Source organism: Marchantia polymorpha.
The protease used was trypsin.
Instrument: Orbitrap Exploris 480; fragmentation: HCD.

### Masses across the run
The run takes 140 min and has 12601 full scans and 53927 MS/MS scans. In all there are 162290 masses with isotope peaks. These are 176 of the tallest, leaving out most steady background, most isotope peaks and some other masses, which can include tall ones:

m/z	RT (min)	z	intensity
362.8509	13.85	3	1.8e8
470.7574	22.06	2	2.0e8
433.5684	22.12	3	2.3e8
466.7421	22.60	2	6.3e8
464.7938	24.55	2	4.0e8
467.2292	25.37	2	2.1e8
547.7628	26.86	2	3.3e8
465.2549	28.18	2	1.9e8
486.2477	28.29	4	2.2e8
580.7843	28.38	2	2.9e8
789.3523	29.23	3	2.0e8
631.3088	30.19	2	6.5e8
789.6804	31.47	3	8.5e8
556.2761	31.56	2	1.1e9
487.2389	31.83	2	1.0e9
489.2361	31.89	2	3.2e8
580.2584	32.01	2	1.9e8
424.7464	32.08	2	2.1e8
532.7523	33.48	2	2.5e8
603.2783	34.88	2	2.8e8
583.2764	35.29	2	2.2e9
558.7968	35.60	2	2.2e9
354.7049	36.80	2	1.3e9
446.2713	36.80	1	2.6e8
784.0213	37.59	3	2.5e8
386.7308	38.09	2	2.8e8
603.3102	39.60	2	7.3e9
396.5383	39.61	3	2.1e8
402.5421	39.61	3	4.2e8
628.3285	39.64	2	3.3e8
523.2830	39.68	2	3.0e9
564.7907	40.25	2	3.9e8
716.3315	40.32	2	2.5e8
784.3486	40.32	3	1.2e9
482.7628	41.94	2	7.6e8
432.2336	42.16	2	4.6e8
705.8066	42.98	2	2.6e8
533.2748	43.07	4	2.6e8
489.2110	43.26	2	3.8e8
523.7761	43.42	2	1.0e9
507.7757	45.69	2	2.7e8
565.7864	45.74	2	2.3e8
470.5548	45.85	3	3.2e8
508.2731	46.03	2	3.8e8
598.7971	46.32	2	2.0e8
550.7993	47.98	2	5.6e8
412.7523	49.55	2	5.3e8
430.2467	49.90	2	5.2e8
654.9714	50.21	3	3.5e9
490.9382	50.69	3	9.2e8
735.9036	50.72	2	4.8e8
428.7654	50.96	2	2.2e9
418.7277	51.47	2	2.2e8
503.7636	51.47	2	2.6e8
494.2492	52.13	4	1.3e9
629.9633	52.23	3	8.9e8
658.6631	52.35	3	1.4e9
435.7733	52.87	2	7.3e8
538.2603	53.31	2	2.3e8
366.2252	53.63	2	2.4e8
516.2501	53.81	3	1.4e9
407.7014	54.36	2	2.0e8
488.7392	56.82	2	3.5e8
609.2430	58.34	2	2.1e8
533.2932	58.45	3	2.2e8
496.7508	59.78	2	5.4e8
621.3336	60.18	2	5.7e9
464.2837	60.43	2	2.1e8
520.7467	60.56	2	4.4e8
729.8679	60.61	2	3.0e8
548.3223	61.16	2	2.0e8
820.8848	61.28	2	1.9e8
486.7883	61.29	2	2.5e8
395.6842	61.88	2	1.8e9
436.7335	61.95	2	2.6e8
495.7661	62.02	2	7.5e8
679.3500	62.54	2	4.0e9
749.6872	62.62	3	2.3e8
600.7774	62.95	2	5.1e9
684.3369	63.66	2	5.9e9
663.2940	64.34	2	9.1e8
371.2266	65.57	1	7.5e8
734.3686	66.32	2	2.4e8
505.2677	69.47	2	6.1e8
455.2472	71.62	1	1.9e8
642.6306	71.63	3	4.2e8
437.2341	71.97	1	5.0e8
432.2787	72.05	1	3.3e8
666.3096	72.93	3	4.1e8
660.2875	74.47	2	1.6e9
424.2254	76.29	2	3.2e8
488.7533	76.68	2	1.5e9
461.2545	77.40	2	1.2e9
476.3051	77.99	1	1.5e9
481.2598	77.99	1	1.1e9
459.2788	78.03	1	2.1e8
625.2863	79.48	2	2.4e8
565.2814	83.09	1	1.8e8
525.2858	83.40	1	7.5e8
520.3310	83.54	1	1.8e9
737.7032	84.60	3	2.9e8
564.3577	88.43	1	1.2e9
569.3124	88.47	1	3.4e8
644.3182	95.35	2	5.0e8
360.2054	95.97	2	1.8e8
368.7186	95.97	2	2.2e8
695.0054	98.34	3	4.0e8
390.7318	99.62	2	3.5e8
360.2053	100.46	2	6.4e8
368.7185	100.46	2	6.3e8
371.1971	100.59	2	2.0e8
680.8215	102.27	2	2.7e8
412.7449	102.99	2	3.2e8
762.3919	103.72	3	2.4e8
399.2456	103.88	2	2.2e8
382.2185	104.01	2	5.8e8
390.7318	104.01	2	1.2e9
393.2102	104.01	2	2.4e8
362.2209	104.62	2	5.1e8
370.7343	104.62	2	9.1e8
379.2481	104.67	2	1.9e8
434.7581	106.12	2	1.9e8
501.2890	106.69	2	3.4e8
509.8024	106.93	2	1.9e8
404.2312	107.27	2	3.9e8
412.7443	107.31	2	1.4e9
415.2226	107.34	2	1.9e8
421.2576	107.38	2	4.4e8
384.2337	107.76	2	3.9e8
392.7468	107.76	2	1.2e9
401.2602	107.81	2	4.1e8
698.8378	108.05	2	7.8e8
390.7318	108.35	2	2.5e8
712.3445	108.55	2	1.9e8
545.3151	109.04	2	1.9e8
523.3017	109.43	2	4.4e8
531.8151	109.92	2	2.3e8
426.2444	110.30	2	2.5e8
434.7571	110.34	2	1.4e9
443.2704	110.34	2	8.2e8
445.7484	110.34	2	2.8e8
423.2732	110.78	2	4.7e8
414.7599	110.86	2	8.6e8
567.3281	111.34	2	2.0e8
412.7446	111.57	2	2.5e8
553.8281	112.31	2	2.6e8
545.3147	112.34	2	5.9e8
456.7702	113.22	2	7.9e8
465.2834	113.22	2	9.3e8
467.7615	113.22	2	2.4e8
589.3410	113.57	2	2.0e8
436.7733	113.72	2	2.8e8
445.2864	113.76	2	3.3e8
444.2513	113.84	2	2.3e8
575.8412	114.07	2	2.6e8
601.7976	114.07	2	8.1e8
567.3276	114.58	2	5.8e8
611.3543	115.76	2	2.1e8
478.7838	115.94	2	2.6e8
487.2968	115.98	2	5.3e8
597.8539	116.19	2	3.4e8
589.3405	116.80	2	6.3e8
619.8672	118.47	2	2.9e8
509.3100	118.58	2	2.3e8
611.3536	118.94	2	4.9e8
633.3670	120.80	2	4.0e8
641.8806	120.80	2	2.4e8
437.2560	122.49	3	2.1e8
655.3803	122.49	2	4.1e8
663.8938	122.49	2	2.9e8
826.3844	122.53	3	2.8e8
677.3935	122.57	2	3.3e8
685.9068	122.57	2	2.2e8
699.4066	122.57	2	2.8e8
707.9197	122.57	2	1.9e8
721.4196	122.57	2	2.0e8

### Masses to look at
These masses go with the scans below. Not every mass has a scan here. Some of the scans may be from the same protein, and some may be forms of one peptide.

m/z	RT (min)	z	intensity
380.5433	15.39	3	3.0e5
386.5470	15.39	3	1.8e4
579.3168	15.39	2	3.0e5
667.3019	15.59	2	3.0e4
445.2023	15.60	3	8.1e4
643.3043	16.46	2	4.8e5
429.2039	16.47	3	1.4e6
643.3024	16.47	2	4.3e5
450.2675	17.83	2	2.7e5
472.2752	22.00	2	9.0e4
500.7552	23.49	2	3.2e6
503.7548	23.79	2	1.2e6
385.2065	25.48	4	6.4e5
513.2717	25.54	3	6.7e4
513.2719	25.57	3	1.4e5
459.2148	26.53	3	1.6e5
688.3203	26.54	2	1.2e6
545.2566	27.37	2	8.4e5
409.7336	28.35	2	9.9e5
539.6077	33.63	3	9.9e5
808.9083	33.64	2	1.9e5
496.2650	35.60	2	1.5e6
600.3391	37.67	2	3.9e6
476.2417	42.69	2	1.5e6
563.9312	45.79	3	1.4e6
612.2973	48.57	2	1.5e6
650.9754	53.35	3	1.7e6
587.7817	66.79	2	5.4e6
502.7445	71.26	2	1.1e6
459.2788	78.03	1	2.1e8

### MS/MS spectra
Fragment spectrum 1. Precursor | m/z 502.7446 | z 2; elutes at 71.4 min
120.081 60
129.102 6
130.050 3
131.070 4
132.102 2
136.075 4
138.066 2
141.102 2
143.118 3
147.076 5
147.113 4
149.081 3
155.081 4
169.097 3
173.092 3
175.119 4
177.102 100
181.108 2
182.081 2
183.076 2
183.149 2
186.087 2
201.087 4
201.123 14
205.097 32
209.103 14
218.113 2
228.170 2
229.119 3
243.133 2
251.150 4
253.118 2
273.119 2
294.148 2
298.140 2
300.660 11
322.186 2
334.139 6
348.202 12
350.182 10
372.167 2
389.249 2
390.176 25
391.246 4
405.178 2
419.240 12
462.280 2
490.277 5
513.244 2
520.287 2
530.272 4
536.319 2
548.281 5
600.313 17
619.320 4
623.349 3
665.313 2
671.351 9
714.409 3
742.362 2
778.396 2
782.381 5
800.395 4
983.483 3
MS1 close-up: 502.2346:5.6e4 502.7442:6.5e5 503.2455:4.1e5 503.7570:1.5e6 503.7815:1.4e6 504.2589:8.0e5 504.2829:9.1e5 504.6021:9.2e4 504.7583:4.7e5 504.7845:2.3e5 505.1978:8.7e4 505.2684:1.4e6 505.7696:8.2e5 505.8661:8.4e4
What it could be:
  GFEAPLHAY, probability 0.99
Source protein: RRM domain-containing protein (AXG93_2528s1180, A0A176WQD7)
Assigned peaks: 182.081 is y1; 253.118 is y2; 390.176 is y3; 600.313 is y5; 300.660 is y5^2+; 671.351 is y6; 800.395 is y7; 205.097 is b2; 334.139 is b3; 405.178 is b4; 372.167 is y3-H2O; 782.381 is y7-H2O; 177.102 is a2; 141.102 is int AP-CO; 169.097 is int AP; 173.092 is int EA-CO; 181.108 is int HA-CO; 183.076 is int EA-H2O; 201.087 is int EA; 209.103 is int HA; 251.150 is int LH; 298.140 is int EAP; 322.186 is int LHA; 348.202 is int PLH; 419.240 is int APLH; 120.081 is immonium F; 136.075 is immonium Y

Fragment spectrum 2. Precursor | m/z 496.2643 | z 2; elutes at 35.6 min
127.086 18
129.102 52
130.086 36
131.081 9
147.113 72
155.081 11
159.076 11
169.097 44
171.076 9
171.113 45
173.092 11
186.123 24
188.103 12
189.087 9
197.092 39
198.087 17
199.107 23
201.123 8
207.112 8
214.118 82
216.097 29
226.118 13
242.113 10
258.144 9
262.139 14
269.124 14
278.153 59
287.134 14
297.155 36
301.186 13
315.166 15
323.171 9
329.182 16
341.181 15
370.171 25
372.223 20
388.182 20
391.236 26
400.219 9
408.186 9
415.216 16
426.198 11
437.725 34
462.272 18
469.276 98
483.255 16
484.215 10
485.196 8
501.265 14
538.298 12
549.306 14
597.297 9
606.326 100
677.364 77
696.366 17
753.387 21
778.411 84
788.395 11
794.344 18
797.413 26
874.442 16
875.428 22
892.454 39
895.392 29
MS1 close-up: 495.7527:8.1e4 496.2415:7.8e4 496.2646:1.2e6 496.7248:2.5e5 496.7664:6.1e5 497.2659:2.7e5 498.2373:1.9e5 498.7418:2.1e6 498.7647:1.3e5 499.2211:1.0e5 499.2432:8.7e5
What it could be:
  VNTAGSAIMK, probability 0.99
Source protein: RRM domain-containing protein (AXG93_2528s1180, A0A176WQD7)
Assigned peaks: 147.113 is y1; 278.153 is y2; 391.236 is y3; 462.272 is y4; 549.306 is y5; 606.326 is y6; 677.364 is y7; 778.411 is y8; 892.454 is y9; 214.118 is b2; 315.166 is b3; 129.102 is y1-H2O; 130.086 is y1-NH3; 874.442 is y9-H2O; 875.428 is y9-NH3; 437.725 is y9-H2O^2+; 197.092 is b2-NH3; 297.155 is b3-H2O; 426.198 is b5-NH3; 696.366 is b8-H2O; 186.123 is a2; 131.081 is int SA-CO; 155.081 is int TA-H2O; 159.076 is int SA; 173.092 is int TA; 188.103 is int NT-CO; 198.087 is int NT-H2O; 216.097 is int NT; 269.124 is int NTA-H2O; 287.134 is int NTA; 329.182 is int GSAI

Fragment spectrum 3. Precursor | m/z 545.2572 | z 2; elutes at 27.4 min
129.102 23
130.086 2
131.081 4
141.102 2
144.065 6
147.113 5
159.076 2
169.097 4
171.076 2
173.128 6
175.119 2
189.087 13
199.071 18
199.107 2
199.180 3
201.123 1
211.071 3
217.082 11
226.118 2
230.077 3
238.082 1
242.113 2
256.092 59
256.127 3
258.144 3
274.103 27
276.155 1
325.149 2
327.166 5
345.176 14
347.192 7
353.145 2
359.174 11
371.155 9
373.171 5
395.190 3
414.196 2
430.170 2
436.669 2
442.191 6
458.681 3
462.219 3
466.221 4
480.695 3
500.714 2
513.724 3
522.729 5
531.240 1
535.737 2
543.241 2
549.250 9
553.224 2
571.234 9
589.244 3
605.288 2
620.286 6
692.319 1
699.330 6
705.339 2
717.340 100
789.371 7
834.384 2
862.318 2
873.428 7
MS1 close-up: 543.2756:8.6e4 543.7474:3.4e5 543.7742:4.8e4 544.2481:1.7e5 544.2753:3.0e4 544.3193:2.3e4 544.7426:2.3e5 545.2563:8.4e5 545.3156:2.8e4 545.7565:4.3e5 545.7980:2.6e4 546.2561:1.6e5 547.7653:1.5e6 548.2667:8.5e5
What it could be:
  DTGVPASDAEK, probability 0.99
Source protein: peptidylprolyl isomerase (AXG93_3506s1310, A0A176VLL2)
Assigned peaks: 147.113 is y1; 276.155 is y2; 347.192 is y3; 462.219 is y4; 549.250 is y5; 620.286 is y6; 717.340 is y7; 359.174 is y7^2+; 873.428 is y9; 217.082 is b2; 274.103 is b3; 373.171 is b4; 129.102 is y1-H2O; 130.086 is y1-NH3; 258.144 is y2-H2O; 531.240 is y5-H2O; 699.330 is y7-H2O; 199.071 is b2-H2O; 256.092 is b3-H2O; 189.087 is a2; 345.176 is a4; 131.081 is int TG-CO; 141.102 is int PA-CO; 159.076 is int TG; 169.097 is int PA; 256.127 is int PAS; 371.155 is int PASD; 442.191 is int PASDA; 571.234 is int PASDAE

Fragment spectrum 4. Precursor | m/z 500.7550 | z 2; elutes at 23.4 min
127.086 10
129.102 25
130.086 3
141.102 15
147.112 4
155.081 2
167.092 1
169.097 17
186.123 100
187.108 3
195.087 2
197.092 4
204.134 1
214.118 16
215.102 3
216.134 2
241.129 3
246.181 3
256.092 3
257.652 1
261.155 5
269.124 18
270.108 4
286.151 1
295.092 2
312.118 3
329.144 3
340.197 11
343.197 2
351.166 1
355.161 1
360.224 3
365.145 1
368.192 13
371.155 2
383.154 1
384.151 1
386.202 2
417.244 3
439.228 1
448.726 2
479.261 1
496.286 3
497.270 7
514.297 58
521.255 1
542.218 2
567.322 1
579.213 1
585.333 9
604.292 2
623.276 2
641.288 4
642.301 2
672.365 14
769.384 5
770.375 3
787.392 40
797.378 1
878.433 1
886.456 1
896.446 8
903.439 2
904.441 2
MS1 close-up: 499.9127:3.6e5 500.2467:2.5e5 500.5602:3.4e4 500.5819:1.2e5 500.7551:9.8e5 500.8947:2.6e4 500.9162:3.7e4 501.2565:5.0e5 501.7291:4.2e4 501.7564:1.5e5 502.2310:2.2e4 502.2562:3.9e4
What it could be:
  NVDSAPGNVK, probability 0.99
Source protein: CCHC-type domain-containing protein (AXG93_4452s1030, A0A176VWA8)
Assigned peaks: 147.112 is y1; 246.181 is y2; 360.224 is y3; 417.244 is y4; 514.297 is y5; 257.652 is y5^2+; 585.333 is y6; 672.365 is y7; 787.392 is y8; 886.456 is y9; 214.118 is b2; 329.144 is b3; 641.288 is b7; 129.102 is y1-H2O; 130.086 is y1-NH3; 343.197 is y3-NH3; 497.270 is y5-NH3; 769.384 is y8-H2O; 197.092 is b2-NH3; 312.118 is b3-NH3; 623.276 is b7-H2O; 186.123 is a2; 127.086 is int PG-CO; 141.102 is int AP-CO; 155.081 is int PG; 169.097 is int AP; 187.108 is int VD-CO; 215.102 is int VD; 269.124 is int PGN; 368.192 is int PGNV; 371.155 is int DSAP

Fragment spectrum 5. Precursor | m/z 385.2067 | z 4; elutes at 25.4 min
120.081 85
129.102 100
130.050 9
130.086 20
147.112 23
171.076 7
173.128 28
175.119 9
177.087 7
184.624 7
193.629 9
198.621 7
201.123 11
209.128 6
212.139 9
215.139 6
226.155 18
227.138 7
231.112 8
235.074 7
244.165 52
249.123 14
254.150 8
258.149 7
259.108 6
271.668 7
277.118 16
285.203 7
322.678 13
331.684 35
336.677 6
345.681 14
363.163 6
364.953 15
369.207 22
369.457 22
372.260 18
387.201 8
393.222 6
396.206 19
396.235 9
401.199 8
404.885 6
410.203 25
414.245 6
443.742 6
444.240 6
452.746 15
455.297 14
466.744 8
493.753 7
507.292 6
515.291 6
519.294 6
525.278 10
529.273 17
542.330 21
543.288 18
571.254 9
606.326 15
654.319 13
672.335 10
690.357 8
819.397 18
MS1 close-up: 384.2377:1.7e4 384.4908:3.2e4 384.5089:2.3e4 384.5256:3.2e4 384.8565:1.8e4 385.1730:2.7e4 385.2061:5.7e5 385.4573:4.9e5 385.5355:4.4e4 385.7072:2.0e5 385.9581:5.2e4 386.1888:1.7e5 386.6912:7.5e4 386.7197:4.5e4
What it could be:
  RKEEFELSM(ox)KPK, probability 0.99
Source protein: peptidylprolyl isomerase (AXG93_3506s1310, A0A176VLL2)
Assigned peaks: 147.112 is y1; 244.165 is y2; 372.260 is y3; 519.294 is y4; 606.326 is y5; 285.203 is b2; 414.245 is b3; 543.288 is b4; 690.357 is b5; 345.681 is b5^2+; 819.397 is b6; 410.203 is b6^2+; 466.744 is b7^2+; 129.102 is y1-H2O; 130.086 is y1-NH3; 226.155 is y2-H2O; 227.138 is y2-NH3; 455.297 is y4-CH4SO; 542.330 is y5-CH4SO; 396.235 is b3-H2O; 198.621 is b3-H2O^2+; 525.278 is b4-H2O; 336.677 is b5-H2O^2+; 401.199 is b6-H2O^2+; 515.291 is a4; 369.207 is p-CH4SO^4+; 173.128 is int LS-CO; 201.123 is int LS; 235.074 is int SM(ox); 249.123 is int EF-CO; 259.108 is int EF-H2O; 277.118 is int EF; 120.081 is immonium F; 369.457 is p-CH4SO^4+ M+1

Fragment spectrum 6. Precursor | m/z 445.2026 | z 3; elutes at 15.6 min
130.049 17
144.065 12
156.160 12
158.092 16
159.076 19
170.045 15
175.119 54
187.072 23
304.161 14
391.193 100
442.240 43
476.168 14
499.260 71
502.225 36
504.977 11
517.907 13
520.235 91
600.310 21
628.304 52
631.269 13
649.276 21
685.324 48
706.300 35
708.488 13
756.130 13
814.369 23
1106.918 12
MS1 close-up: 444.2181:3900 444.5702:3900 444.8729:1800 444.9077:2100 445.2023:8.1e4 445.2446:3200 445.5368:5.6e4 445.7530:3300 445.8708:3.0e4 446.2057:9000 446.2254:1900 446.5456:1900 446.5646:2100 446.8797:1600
What it could be:
  IRGDGEGEESER, probability 0.99
Source protein: CCHC-type domain-containing protein (AXG93_4452s1030, A0A176VWA8)
Assigned peaks: 175.119 is y1; 304.161 is y2; 391.193 is y3; 520.235 is y4; 649.276 is y5; 706.300 is y6; 442.240 is b4; 499.260 is b5; 628.304 is b6; 685.324 is b7; 814.369 is b8; 158.092 is y1-NH3; 502.225 is y4-H2O; 631.269 is y5-H2O; 600.310 is a6; 159.076 is int GE-CO; 187.072 is int GE

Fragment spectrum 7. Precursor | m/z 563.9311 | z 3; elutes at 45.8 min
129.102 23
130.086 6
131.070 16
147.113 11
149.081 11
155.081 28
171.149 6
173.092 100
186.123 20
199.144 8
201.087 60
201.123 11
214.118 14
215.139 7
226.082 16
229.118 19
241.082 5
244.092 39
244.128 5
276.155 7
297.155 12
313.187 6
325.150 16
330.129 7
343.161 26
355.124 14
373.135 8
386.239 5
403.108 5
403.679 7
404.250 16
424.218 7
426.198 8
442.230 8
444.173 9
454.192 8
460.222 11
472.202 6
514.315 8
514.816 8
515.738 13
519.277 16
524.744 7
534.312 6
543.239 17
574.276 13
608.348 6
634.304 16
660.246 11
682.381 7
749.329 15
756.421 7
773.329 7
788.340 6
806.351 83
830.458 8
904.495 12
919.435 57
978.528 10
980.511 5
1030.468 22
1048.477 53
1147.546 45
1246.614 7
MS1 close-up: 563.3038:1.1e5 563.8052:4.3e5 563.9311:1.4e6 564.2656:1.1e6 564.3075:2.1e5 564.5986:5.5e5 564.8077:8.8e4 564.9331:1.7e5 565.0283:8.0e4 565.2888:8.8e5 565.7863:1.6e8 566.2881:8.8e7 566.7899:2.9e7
What it could be:
  AEENVVELGDDDKEK, probability 0.99
Source protein: CCHC-type domain-containing protein (AXG93_4452s1030, A0A176VWA8)
Assigned peaks: 147.113 is y1; 276.155 is y2; 404.250 is y3; 519.277 is y4; 634.304 is y5; 749.329 is y6; 806.351 is y7; 403.679 is y7^2+; 919.435 is y8; 460.222 is y8^2+; 1048.477 is y9; 524.744 is y9^2+; 1147.546 is y10; 574.276 is y10^2+; 1246.614 is y11; 201.087 is b2; 330.129 is b3; 444.173 is b4; 543.239 is b5; 129.102 is y1-H2O; 130.086 is y1-NH3; 386.239 is y3-H2O; 788.340 is y7-H2O; 1030.468 is y9-H2O; 515.738 is y9-H2O^2+; 173.092 is a2; 171.149 is int VV-CO; 186.123 is int NV-CO; 199.144 is int VV; 201.123 is int VE-CO; 214.118 is int NV; 226.082 is int EN-H2O; 229.118 is int VE; 244.092 is int EN; 244.128 is int DK; 313.187 is int NVV; 325.150 is int ENV-H2O; 343.161 is int ENV; 355.124 is int EEN-H2O; 373.135 is int EEN; 403.108 is int GDDD; 442.230 is int ENVV; 472.202 is int EENV

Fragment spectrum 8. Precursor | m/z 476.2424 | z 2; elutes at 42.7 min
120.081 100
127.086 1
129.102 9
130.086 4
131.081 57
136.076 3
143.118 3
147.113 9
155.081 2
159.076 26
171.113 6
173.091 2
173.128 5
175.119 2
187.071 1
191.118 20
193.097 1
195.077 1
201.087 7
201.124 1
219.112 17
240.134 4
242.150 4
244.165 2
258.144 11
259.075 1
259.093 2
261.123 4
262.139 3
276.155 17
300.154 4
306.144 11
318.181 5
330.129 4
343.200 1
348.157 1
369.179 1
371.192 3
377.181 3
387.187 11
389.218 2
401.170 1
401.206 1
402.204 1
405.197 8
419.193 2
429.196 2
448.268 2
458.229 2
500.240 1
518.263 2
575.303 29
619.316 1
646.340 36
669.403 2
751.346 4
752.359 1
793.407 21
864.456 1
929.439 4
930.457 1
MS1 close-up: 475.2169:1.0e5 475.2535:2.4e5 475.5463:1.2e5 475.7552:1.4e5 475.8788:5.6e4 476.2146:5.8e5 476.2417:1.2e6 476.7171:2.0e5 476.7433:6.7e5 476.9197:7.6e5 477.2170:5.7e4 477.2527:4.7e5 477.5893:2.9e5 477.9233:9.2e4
What it could be:
  SAFAVAEEK, probability 0.99
Source protein: RRM domain-containing protein (AXG93_2528s1180, A0A176WQD7)
Assigned peaks: 147.113 is y1; 276.155 is y2; 405.197 is y3; 575.303 is y5; 646.340 is y6; 793.407 is y7; 159.076 is b2; 306.144 is b3; 377.181 is b4; 129.102 is y1-H2O; 130.086 is y1-NH3; 258.144 is y2-H2O; 387.187 is y3-H2O; 131.081 is a2; 143.118 is int AV-CO; 171.113 is int AV; 173.091 is int AE-CO; 191.118 is int AF-CO; 201.087 is int AE; 219.112 is int AF; 242.150 is int AVA; 259.093 is int EE; 300.154 is int VAE; 318.181 is int FAV; 330.129 is int AEE; 371.192 is int AVAE; 389.218 is int AFAV; 429.196 is int VAEE; 120.081 is immonium F

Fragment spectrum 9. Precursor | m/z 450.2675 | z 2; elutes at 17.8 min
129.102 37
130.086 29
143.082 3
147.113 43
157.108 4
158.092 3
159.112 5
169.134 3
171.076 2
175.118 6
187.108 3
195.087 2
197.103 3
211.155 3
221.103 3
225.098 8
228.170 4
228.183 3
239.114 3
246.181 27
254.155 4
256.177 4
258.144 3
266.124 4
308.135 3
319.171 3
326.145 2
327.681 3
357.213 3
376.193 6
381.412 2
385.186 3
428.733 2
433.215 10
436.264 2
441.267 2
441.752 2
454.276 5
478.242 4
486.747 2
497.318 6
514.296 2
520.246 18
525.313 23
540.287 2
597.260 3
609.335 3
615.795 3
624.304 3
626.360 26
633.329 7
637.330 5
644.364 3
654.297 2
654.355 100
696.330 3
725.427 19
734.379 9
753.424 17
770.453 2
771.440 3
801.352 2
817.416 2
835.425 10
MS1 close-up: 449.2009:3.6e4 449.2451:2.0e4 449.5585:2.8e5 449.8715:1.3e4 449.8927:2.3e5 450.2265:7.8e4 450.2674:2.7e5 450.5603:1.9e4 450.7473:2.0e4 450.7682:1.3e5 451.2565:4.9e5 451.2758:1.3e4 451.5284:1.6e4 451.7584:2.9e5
What it could be:
  RVPTAEVK, probability 0.98
Source protein: Threonylcarbamoyladenosine tRNA methylthiotransferase (Mp_1g28610, A0AAF6AVA4)
Assigned peaks: 147.113 is y1; 246.181 is y2; 644.364 is y6; 256.177 is b2; 454.276 is b4; 525.313 is b5; 654.355 is b6; 327.681 is b6^2+; 753.424 is b7; 129.102 is y1-H2O; 130.086 is y1-NH3; 228.170 is y2-H2O; 357.213 is y3-H2O; 436.264 is b4-H2O; 254.155 is b5-H2O^2+; 637.330 is b6-NH3; 319.171 is b6-NH3^2+; 228.183 is a2; 497.318 is a5; 626.360 is a6; 725.427 is a7; 441.267 is p-H2O^2+; 441.752 is p-NH3^2+

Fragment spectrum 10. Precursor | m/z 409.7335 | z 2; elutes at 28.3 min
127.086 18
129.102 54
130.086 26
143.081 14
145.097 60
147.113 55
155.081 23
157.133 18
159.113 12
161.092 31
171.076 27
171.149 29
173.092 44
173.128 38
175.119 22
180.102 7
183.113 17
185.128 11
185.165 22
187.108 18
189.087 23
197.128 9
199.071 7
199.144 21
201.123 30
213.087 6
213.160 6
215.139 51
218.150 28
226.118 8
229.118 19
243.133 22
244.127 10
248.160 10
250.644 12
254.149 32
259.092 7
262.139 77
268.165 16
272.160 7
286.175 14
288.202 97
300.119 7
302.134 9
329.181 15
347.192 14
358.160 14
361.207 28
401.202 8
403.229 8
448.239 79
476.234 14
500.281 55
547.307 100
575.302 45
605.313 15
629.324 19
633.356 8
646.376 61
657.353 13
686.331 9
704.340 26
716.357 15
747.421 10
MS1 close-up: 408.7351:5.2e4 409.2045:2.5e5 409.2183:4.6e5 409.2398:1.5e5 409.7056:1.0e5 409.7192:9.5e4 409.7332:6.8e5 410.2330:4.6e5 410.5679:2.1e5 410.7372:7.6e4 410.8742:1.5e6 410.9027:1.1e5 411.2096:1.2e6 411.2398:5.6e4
What it could be:
  ATVVSVDK, probability 0.99
Source protein: RRM domain-containing protein (AXG93_2528s1180, A0A176WQD7)
Assigned peaks: 147.113 is y1; 262.139 is y2; 361.207 is y3; 448.239 is y4; 547.307 is y5; 646.376 is y6; 747.421 is y7; 173.092 is b2; 272.160 is b3; 129.102 is y1-H2O; 130.086 is y1-NH3; 244.127 is y2-H2O; 155.081 is b2-H2O; 254.149 is b3-H2O; 145.097 is a2; 268.165 is int VVS-H2O; 286.175 is int VVS; 302.134 is int SVD; 401.202 is int VSVD

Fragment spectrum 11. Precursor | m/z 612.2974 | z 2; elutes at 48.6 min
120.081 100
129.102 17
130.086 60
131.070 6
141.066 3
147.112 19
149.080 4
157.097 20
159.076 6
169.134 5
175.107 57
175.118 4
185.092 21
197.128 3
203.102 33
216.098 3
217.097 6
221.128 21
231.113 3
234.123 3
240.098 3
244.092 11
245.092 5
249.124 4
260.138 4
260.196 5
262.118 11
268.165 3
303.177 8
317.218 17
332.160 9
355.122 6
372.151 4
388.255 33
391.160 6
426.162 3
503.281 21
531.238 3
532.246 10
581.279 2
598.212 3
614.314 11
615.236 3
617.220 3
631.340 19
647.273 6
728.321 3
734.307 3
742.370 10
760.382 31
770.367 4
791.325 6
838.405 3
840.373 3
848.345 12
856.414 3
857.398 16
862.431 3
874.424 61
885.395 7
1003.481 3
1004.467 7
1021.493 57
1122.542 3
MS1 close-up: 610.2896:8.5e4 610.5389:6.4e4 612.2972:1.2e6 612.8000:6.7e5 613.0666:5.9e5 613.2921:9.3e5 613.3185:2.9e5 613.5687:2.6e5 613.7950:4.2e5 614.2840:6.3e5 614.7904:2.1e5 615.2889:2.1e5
What it could be:
  TTFNEQDAGLK, probability 0.99
Source protein: CCHC-type domain-containing protein (AXG93_4452s1030, A0A176VWA8)
Assigned peaks: 147.112 is y1; 260.196 is y2; 317.218 is y3; 388.255 is y4; 503.281 is y5; 631.340 is y6; 760.382 is y7; 874.424 is y8; 1021.493 is y9; 1122.542 is y10; 203.102 is b2; 129.102 is y1-H2O; 130.086 is y1-NH3; 614.314 is y6-NH3; 742.370 is y7-H2O; 856.414 is y8-H2O; 857.398 is y8-NH3; 1003.481 is y9-H2O; 1004.467 is y9-NH3; 185.092 is b2-H2O; 332.160 is b3-H2O; 175.107 is a2; 216.098 is int NE-CO; 221.128 is int TF-CO; 231.113 is int TF-H2O; 234.123 is int FN-CO; 244.092 is int NE; 249.124 is int TF; 262.118 is int FN; 372.151 is int NEQ; 391.160 is int FNE; 120.081 is immonium F
Likely interfering peptide: QEKPAEPVKPVALNVGGSDGGDGAR (4+, m/z 612.82): 175.118 is y1; 303.177 is y3; 532.246 is y6; 647.273 is y7; 734.307 is y8; 791.325 is y9; 848.345 is y10

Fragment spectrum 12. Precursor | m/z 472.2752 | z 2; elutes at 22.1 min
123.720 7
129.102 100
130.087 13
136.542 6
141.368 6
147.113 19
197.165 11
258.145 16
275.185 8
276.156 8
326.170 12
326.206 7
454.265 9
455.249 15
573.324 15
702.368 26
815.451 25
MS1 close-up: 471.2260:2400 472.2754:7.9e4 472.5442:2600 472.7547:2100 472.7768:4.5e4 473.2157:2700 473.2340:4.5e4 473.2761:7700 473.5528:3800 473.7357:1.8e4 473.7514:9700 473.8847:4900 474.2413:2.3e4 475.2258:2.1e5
What it could be:
  KIETPVEK, probability 0.99
Source protein: Replication factor C subunit 1 (AXG93_4697s1070, A0A176VQ97)
Assigned peaks: 147.113 is y1; 276.156 is y2; 573.324 is y5; 702.368 is y6; 815.451 is y7; 129.102 is y1-H2O; 130.087 is y1-NH3; 258.145 is y2-H2O; 454.265 is b4-H2O; 455.249 is b4-NH3; 326.170 is int PVE

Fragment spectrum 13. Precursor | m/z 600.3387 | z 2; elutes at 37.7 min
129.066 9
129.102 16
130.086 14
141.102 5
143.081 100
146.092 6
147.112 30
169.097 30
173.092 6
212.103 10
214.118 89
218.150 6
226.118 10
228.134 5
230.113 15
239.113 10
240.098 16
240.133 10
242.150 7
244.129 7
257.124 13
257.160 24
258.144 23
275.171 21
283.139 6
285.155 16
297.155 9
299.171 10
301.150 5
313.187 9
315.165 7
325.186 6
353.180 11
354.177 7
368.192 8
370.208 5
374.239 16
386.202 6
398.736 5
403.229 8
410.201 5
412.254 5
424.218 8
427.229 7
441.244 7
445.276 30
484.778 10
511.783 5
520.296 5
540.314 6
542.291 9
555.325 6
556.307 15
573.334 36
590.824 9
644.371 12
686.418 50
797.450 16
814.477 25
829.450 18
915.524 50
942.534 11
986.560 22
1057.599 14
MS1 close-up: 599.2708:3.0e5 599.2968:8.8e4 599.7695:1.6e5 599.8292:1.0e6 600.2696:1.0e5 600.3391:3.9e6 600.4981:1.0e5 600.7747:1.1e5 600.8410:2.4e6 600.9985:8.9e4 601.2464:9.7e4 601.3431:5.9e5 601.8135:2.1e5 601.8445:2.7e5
What it could be:
  AAAATQLQAVQK, probability 0.99
Source protein: peptidylprolyl isomerase (AXG93_3506s1310, A0A176VLL2)
Assigned peaks: 147.112 is y1; 275.171 is y2; 374.239 is y3; 445.276 is y4; 573.334 is y5; 686.418 is y6; 814.477 is y7; 915.524 is y8; 986.560 is y9; 1057.599 is y10; 143.081 is b2; 214.118 is b3; 285.155 is b4; 386.202 is b5; 129.102 is y1-H2O; 130.086 is y1-NH3; 257.160 is y2-H2O; 258.144 is y2-NH3; 556.307 is y5-NH3; 797.450 is y7-NH3; 484.778 is y9-H2O^2+; 520.296 is y10-H2O^2+; 368.192 is b5-H2O; 173.092 is int AT; 212.103 is int TQ-H2O; 226.118 is int AAT-H2O; 228.134 is int VQ; 230.113 is int TQ; 242.150 is int QL; 244.129 is int AAT; 283.139 is int ATQ-H2O; 299.171 is int QAV; 301.150 is int ATQ; 313.187 is int LQA; 315.165 is int AAAT; 412.254 is int LQAV; 441.244 is int QLQA
Likely interfering peptide: QQIGQAAVNAAK (2+, m/z 599.83): 218.150 is y2; 257.124 is b2; 370.208 is b3; 403.229 is y4; 427.229 is b4; 644.371 is y7; 829.450 is y9; 942.534 is y10

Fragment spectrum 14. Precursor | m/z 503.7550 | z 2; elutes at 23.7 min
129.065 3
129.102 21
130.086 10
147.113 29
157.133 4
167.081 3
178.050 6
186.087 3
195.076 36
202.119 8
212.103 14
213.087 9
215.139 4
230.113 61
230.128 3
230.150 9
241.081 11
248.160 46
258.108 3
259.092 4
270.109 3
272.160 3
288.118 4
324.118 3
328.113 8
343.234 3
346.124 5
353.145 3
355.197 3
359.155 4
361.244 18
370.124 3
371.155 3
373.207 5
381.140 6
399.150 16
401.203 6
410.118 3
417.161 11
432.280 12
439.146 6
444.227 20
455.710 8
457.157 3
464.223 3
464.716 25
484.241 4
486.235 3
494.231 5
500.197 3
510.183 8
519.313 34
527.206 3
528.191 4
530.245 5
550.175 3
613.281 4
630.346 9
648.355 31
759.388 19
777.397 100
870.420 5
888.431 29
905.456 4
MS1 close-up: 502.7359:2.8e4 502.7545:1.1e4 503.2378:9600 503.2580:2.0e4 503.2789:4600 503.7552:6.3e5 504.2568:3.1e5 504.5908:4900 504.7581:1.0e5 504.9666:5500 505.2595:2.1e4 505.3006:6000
What it could be:
  TQEESALTK, probability 0.99
Source protein: CCHC-type domain-containing protein (AXG93_4452s1030, A0A176VWA8)
Assigned peaks: 147.113 is y1; 248.160 is y2; 361.244 is y3; 432.280 is y4; 519.313 is y5; 648.355 is y6; 777.397 is y7; 905.456 is y8; 230.113 is b2; 359.155 is b3; 129.102 is y1-H2O; 130.086 is y1-NH3; 230.150 is y2-H2O; 343.234 is y3-H2O; 630.346 is y6-H2O; 759.388 is y7-H2O; 888.431 is y8-NH3; 444.227 is y8-H2O^2+; 212.103 is b2-H2O; 213.087 is b2-NH3; 202.119 is a2; 215.139 is int LT; 241.081 is int EE-H2O; 258.108 is int QE; 259.092 is int EE; 270.109 is int ESA-H2O; 272.160 is int SAL; 288.118 is int ESA; 328.113 is int EES-H2O; 346.124 is int EES; 373.207 is int SALT; 401.203 is int ESAL; 417.161 is int EESA

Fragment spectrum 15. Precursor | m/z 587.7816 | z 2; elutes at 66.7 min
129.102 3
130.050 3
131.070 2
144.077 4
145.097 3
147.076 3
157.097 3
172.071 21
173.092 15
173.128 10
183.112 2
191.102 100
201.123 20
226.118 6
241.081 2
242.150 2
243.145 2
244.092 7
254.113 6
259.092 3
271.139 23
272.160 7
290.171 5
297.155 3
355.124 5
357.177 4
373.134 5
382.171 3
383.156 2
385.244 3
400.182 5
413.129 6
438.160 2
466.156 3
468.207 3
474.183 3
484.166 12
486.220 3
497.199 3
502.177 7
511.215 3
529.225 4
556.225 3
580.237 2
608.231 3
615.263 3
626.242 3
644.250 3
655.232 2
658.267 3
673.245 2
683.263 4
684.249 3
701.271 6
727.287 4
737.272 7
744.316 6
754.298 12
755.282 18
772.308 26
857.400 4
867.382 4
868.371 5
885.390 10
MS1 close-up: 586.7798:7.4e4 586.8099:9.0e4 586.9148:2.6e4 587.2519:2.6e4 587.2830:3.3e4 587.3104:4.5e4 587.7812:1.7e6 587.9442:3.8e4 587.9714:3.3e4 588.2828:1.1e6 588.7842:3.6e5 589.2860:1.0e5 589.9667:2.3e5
What it could be:
  NGVAGDEELATV, probability 0.80
Source protein: CCHC-type domain-containing protein (AXG93_4452s1030, A0A176VWA8), if the peptide is right
Assigned peaks: 290.171 is y3; 172.071 is b2; 271.139 is b3; 772.308 is b8; 885.390 is b9; 201.123 is y2-H2O; 272.160 is y3-H2O; 385.244 is y4-H2O; 254.113 is b3-NH3; 382.171 is b5-NH3; 497.199 is b6-NH3; 626.242 is b7-NH3; 754.298 is b8-H2O; 755.282 is b8-NH3; 867.382 is b9-H2O; 868.371 is b9-NH3; 144.077 is a2; 243.145 is a3; 744.316 is a8; 857.400 is a9; 244.092 is int AGD; 373.134 is int AGDE

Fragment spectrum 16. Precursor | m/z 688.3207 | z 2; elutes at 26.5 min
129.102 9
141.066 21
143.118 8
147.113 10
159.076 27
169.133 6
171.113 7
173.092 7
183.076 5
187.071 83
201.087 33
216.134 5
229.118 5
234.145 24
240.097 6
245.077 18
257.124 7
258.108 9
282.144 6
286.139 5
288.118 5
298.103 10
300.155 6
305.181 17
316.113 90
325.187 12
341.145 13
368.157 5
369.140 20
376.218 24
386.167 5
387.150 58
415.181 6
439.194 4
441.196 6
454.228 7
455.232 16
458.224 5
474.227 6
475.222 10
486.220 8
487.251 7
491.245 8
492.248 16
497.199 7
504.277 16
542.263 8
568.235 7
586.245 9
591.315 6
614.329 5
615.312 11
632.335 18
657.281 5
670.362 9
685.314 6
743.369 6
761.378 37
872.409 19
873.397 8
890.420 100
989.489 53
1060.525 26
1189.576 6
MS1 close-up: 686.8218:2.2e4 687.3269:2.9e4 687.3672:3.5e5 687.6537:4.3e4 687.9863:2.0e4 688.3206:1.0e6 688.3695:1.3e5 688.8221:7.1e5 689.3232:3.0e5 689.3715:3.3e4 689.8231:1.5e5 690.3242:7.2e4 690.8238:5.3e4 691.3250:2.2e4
What it could be:
  ADEAVEEQQAASK, probability 0.99
Source protein: CCHC-type domain-containing protein (AXG93_4452s1030, A0A176VWA8)
Assigned peaks: 147.113 is y1; 234.145 is y2; 305.181 is y3; 376.218 is y4; 504.277 is y5; 632.335 is y6; 761.378 is y7; 890.420 is y8; 989.489 is y9; 1060.525 is y10; 1189.576 is y11; 187.071 is b2; 316.113 is b3; 387.150 is b4; 486.220 is b5; 129.102 is y1-H2O; 216.134 is y2-H2O; 487.251 is y5-NH3; 614.329 is y6-H2O; 615.312 is y6-NH3; 743.369 is y7-H2O; 872.409 is y8-H2O; 873.397 is y8-NH3; 298.103 is b3-H2O; 369.140 is b4-H2O; 159.076 is a2; 288.118 is a3; 458.224 is a5; 143.118 is int AV-CO; 171.113 is int AV; 173.092 is int EA-CO; 183.076 is int EA-H2O; 201.087 is int EA; 229.118 is int VE; 240.097 is int EQ-H2O; 245.077 is int DE; 257.124 is int QQ; 258.108 is int EQ; 282.144 is int EAV-H2O; 300.155 is int EAV; 368.157 is int EQQ-H2O; 386.167 is int EQQ; 415.181 is int DEAV

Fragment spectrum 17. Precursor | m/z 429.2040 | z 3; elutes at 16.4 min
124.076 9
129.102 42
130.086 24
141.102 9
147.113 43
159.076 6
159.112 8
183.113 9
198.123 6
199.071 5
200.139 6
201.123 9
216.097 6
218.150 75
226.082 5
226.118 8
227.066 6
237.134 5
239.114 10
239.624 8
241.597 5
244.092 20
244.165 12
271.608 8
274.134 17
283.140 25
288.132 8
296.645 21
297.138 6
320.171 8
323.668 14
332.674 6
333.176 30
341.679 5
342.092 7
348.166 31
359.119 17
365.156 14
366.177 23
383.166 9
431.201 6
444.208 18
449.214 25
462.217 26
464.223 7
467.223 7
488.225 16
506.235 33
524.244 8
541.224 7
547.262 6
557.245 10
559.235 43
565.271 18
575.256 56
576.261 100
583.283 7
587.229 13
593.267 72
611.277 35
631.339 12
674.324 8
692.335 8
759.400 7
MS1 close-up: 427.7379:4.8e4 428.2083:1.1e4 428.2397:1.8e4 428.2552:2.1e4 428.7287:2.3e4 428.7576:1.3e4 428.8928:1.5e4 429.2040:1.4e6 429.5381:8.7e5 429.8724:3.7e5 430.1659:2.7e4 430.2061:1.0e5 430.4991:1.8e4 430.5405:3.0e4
What it could be:
  EVHTGSVNEDAK, probability 0.99
Source protein: CCHC-type domain-containing protein (AXG93_4452s1030, A0A176VWA8)
Assigned peaks: 147.113 is y1; 218.150 is y2; 333.176 is y3; 462.217 is y4; 576.261 is y5; 366.177 is b3; 467.223 is b4; 524.244 is b5; 611.277 is b6; 129.102 is y1-H2O; 130.086 is y1-NH3; 200.139 is y2-H2O; 444.208 is y4-H2O; 559.235 is y5-NH3; 348.166 is b3-H2O; 449.214 is b4-H2O; 506.235 is b5-H2O; 593.267 is b6-H2O; 297.138 is b6-H2O^2+; 692.335 is b7-H2O; 201.123 is a2; 583.283 is a6; 159.076 is int TG; 216.097 is int NE-CO; 226.082 is int NE-H2O; 237.134 is int VH; 239.114 is int HT; 244.092 is int NE; 359.119 is int NED; 383.166 is int HTGS

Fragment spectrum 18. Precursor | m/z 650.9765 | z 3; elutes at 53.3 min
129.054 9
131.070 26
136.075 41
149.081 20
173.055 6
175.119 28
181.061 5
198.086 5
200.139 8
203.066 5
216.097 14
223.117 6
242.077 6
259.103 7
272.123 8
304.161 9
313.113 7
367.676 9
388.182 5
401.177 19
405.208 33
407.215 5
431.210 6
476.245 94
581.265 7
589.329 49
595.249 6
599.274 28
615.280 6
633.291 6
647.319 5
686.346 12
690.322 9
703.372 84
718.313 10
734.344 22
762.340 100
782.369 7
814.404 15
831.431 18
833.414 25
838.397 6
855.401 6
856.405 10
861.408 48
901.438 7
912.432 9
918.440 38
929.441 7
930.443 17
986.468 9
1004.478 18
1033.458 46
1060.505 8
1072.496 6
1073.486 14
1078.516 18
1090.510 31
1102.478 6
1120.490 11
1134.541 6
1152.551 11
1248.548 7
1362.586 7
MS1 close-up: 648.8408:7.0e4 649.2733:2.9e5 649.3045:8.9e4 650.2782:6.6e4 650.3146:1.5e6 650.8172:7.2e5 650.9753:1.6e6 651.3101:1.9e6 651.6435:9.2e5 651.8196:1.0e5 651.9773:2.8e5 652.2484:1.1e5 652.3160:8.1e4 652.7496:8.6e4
What it could be:
  DERPTYVGDSQNLATER, probability 0.99
Source protein: CCHC-type domain-containing protein (AXG93_4452s1030, A0A176VWA8)
Assigned peaks: 175.119 is y1; 304.161 is y2; 405.208 is y3; 476.245 is y4; 589.329 is y5; 703.372 is y6; 831.431 is y7; 1090.510 is y10; 401.177 is b3; 599.274 is b5; 762.340 is b6; 861.408 is b7; 431.210 is b7^2+; 1033.458 is b9; 1120.490 is b10; 1248.548 is b11; 1362.586 is b12; 388.182 is y3-NH3; 686.346 is y6-NH3; 814.404 is y7-NH3; 407.215 is y7-H2O^2+; 901.438 is y8-NH3; 1072.496 is y10-H2O; 1073.486 is y10-NH3; 581.265 is b5-H2O; 1102.478 is b10-H2O; 734.344 is a6; 833.414 is a7; 173.055 is int GD; 198.086 is int SQ-H2O; 203.066 is int DS; 216.097 is int SQ; 272.123 is int VGD; 633.291 is int PTYVGD; 136.075 is immonium Y

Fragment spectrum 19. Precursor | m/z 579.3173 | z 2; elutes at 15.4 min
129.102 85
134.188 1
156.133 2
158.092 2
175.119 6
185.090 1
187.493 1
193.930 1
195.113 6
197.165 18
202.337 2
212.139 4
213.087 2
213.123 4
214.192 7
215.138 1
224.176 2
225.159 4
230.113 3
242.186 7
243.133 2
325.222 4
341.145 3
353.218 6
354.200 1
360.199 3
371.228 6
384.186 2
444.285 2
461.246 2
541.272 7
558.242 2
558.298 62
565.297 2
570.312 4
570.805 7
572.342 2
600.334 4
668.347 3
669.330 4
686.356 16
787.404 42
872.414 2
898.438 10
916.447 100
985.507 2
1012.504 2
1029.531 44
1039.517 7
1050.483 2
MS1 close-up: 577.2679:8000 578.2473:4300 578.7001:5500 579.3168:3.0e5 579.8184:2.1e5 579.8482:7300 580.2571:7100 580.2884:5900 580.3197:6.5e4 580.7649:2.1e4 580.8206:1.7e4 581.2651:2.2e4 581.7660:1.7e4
What it could be:
  KIETQPTGQR, probability 0.99
Source protein: peptidylprolyl isomerase (AXG93_3506s1310, A0A176VLL2)
Assigned peaks: 175.119 is y1; 360.199 is y3; 461.246 is y4; 558.298 is y5; 686.356 is y6; 787.404 is y7; 916.447 is y8; 1029.531 is y9; 242.186 is b2; 371.228 is b3; 600.334 is b5; 158.092 is y1-NH3; 541.272 is y5-NH3; 668.347 is y6-H2O; 669.330 is y6-NH3; 898.438 is y8-H2O; 1012.504 is y9-NH3; 224.176 is b2-H2O; 225.159 is b2-NH3; 353.218 is b3-H2O; 354.200 is b3-NH3; 214.192 is a2; 572.342 is a5; 570.312 is p-H2O^2+; 570.805 is p-NH3^2+; 215.138 is int IE-CO; 230.113 is int TQ; 243.133 is int IE; 384.186 is int QPTG

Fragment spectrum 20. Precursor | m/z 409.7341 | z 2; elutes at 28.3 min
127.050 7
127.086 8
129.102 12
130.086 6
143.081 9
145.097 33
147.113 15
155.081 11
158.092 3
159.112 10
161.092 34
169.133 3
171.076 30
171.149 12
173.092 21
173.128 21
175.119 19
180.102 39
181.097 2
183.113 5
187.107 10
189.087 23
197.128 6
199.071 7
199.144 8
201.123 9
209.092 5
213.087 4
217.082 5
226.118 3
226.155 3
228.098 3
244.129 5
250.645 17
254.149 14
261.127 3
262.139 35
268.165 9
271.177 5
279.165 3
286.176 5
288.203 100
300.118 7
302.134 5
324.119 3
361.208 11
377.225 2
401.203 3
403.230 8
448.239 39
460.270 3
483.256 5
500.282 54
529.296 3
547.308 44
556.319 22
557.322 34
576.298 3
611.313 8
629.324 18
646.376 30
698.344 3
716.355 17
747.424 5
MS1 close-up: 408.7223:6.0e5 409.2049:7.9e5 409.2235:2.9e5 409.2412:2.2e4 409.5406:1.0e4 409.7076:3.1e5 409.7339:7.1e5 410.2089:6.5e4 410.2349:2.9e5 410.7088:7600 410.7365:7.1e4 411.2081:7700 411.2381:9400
The same precursor as scan 10 and at about the same time. The peaks in common include scan 10's b2, y1, y2, y3, y4, y5, y6 and y7.
What it could be:
  ATVVSVDK, probability 0.99
Source protein: RRM domain-containing protein (AXG93_2528s1180, A0A176WQD7)
Assigned peaks: 147.113 is y1; 262.139 is y2; 361.208 is y3; 448.239 is y4; 547.308 is y5; 646.376 is y6; 747.424 is y7; 173.092 is b2; 129.102 is y1-H2O; 130.086 is y1-NH3; 244.129 is y2-H2O; 529.296 is y5-H2O; 155.081 is b2-H2O; 254.149 is b3-H2O; 145.097 is a2; 268.165 is int VVS-H2O; 286.176 is int VVS; 302.134 is int SVD; 401.203 is int VSVD

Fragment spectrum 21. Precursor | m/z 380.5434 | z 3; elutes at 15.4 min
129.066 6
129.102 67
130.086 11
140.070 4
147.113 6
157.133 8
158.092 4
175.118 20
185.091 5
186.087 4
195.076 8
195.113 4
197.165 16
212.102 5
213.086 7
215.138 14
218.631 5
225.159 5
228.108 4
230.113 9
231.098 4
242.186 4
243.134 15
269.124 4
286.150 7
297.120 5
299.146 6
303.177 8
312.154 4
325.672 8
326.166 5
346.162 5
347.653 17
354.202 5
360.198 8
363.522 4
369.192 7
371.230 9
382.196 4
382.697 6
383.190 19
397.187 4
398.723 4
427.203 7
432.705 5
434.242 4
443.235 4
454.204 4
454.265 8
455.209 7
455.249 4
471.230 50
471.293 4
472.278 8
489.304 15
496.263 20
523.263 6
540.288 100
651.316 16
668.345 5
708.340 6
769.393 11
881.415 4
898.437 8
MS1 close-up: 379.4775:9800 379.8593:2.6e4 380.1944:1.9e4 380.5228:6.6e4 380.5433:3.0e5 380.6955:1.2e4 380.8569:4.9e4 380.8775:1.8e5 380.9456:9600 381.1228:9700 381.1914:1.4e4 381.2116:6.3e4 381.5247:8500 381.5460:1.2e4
Compared with scan 19, this peptide measures about 18.01 Da lighter. The peaks in common include that scan's b2, b3, y1 and y3. Moved by the same mass: scan 19's y4 to 443.235, y5 to 540.288, y6 to 668.345, y7 to 769.393, y8 to 898.437.
What it could be:
  KIETQPT(-h2o)GQR, probability 0.90
Source protein: peptidylprolyl isomerase (AXG93_3506s1310, A0A176VLL2)
Assigned peaks: 175.118 is y1; 303.177 is y2; 360.198 is y3; 443.235 is y4; 540.288 is y5; 668.345 is y6; 769.393 is y7; 898.437 is y8; 242.186 is b2; 371.230 is b3; 472.278 is b4; 158.092 is y1-NH3; 286.150 is y2-NH3; 523.263 is y5-NH3; 651.316 is y6-NH3; 325.672 is y6-H2O^2+; 326.166 is y6-NH3^2+; 881.415 is y8-NH3; 225.159 is b2-NH3; 354.202 is b3-NH3; 454.265 is b4-H2O; 455.249 is b4-NH3; 269.124 is int T(-h2o)GQ

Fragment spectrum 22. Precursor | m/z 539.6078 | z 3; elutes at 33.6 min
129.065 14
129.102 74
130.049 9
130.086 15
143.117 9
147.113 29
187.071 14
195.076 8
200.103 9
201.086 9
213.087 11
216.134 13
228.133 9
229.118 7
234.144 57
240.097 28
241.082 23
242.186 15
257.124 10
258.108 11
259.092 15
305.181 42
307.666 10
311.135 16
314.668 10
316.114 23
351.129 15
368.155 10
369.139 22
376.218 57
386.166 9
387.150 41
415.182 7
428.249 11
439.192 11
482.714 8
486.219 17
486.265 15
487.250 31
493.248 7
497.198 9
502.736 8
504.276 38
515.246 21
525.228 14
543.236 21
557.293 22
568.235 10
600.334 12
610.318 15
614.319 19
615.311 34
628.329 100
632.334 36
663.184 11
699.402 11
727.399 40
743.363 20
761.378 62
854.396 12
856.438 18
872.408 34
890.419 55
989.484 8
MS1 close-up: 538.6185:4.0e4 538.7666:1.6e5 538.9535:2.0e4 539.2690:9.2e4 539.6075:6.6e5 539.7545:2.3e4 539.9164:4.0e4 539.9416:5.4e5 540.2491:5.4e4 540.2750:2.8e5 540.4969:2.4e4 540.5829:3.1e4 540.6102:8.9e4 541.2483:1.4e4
Relative to scan 16, the neutral mass is about 241.17 Da heavier. Shared peaks include scan 16's y2, y3, y4, y5, y6, y7, y8 and y9. Shifted by that mass: scan 16's b2 to 428.249 (b4 here), b3 to 557.293 (b5 here), b4 to 628.329 (b6 here), b5 to 727.399 (b7 here).
What it could be:
  LKADEAVEEQQAASK, probability 0.99
Source protein: CCHC-type domain-containing protein (AXG93_4452s1030, A0A176VWA8)
Assigned peaks: 147.113 is y1; 234.144 is y2; 305.181 is y3; 376.218 is y4; 504.276 is y5; 632.334 is y6; 761.378 is y7; 890.419 is y8; 989.484 is y9; 242.186 is b2; 428.249 is b4; 557.293 is b5; 628.329 is b6; 314.668 is b6^2+; 727.399 is b7; 856.438 is b8; 493.248 is b9^2+; 129.102 is y1-H2O; 130.086 is y1-NH3; 216.134 is y2-H2O; 486.265 is y5-H2O; 487.250 is y5-NH3; 614.319 is y6-H2O; 615.311 is y6-NH3; 307.666 is y6-H2O^2+; 743.363 is y7-H2O; 872.408 is y8-H2O; 610.318 is b6-H2O; 600.334 is a6; 699.402 is a7; 187.071 is int AD; 200.103 is int QA; 201.086 is int EA; 229.118 is int VE; 240.097 is int EQ-H2O; 241.082 is int EE-H2O; 257.124 is int QQ; 258.108 is int EQ; 259.092 is int EE; 316.114 is int ADE; 368.155 is int EQQ-H2O; 369.139 is int EEQ-H2O; 386.166 is int EQQ; 387.150 is int EEQ; 415.182 is int DEAV; 486.219 is int VEEQ

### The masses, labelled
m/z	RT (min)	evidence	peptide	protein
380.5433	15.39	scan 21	KIETQPT(-h2o)GQR	peptidylprolyl isomerase (A0A176VLL2)
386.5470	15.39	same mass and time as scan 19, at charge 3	KIETQPTGQR	peptidylprolyl isomerase (A0A176VLL2)
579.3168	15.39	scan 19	KIETQPTGQR	peptidylprolyl isomerase (A0A176VLL2)
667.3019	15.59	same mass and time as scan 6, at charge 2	IRGDGEGEESER	CCHC-type domain-containing protein (A0A176VWA8)
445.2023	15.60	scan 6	IRGDGEGEESER	CCHC-type domain-containing protein (A0A176VWA8)
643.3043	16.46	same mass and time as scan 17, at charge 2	EVHTGSVNEDAK	CCHC-type domain-containing protein (A0A176VWA8)
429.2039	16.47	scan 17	EVHTGSVNEDAK	CCHC-type domain-containing protein (A0A176VWA8)
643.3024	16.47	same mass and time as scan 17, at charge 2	EVHTGSVNEDAK	CCHC-type domain-containing protein (A0A176VWA8)
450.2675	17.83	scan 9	RVPTAEVK	Threonylcarbamoyladenosine tRNA methylthiotransferase (A0AAF6AVA4)
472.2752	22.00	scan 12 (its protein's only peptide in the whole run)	KIETPVEK	Replication factor C subunit 1 (A0A176VQ97) (rests on one peptide)
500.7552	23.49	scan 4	NVDSAPGNVK	CCHC-type domain-containing protein (A0A176VWA8)
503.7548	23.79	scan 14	TQEESALTK	CCHC-type domain-containing protein (A0A176VWA8)
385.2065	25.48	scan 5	RKEEFELSM(ox)KPK	peptidylprolyl isomerase (A0A176VLL2)
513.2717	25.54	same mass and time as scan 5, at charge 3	RKEEFELSM(ox)KPK	peptidylprolyl isomerase (A0A176VLL2)
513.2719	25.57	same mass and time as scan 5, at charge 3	RKEEFELSM(ox)KPK	peptidylprolyl isomerase (A0A176VLL2)
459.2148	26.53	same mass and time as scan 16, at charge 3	ADEAVEEQQAASK	CCHC-type domain-containing protein (A0A176VWA8)
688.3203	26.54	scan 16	ADEAVEEQQAASK	CCHC-type domain-containing protein (A0A176VWA8)
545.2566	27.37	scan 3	DTGVPASDAEK	peptidylprolyl isomerase (A0A176VLL2)
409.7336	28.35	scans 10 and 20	ATVVSVDK	RRM domain-containing protein (A0A176WQD7)
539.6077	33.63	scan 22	LKADEAVEEQQAASK	CCHC-type domain-containing protein (A0A176VWA8)
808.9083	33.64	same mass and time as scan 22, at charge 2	LKADEAVEEQQAASK	CCHC-type domain-containing protein (A0A176VWA8)
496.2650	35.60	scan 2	VNTAGSAIMK	RRM domain-containing protein (A0A176WQD7)
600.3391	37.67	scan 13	AAAATQLQAVQK	peptidylprolyl isomerase (A0A176VLL2)
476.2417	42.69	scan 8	SAFAVAEEK	RRM domain-containing protein (A0A176WQD7)
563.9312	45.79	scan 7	AEENVVELGDDDKEK	CCHC-type domain-containing protein (A0A176VWA8)
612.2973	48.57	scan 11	TTFNEQDAGLK	CCHC-type domain-containing protein (A0A176VWA8)
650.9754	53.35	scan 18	DERPTYVGDSQNLATER	CCHC-type domain-containing protein (A0A176VWA8)
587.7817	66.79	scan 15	NGVAGDEELATV (uncertain)	CCHC-type domain-containing protein (A0A176VWA8), if the peptide is right
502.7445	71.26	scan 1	GFEAPLHAY	RRM domain-containing protein (A0A176WQD7)
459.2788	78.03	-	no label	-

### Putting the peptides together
- Scans 1, 2, 8, 10 and 20: 4 peptides of RRM domain-containing protein (AXG93_2528s1180, A0A176WQD7). These scans cover residues 263-270, 304-322 and 404-412 of its 431 residues.
- Scans 3, 5, 13, 19 and 21: 4 peptides of peptidylprolyl isomerase (AXG93_3506s1310, A0A176VLL2). These scans cover residues 154-163, 183-193, 375-386 and 424-435 of its 768 residues.
- Scans 4, 6, 7, 11, 14, 16, 17, 18 and 22: 9 peptides of CCHC-type domain-containing protein (AXG93_4452s1030, A0A176VWA8). These scans cover residues 187-213, 381-389, 724-735, 855-864, 998-1008, 1036-1052 and 1100-1114 of its 1258 residues. Scan 15 may belong here too.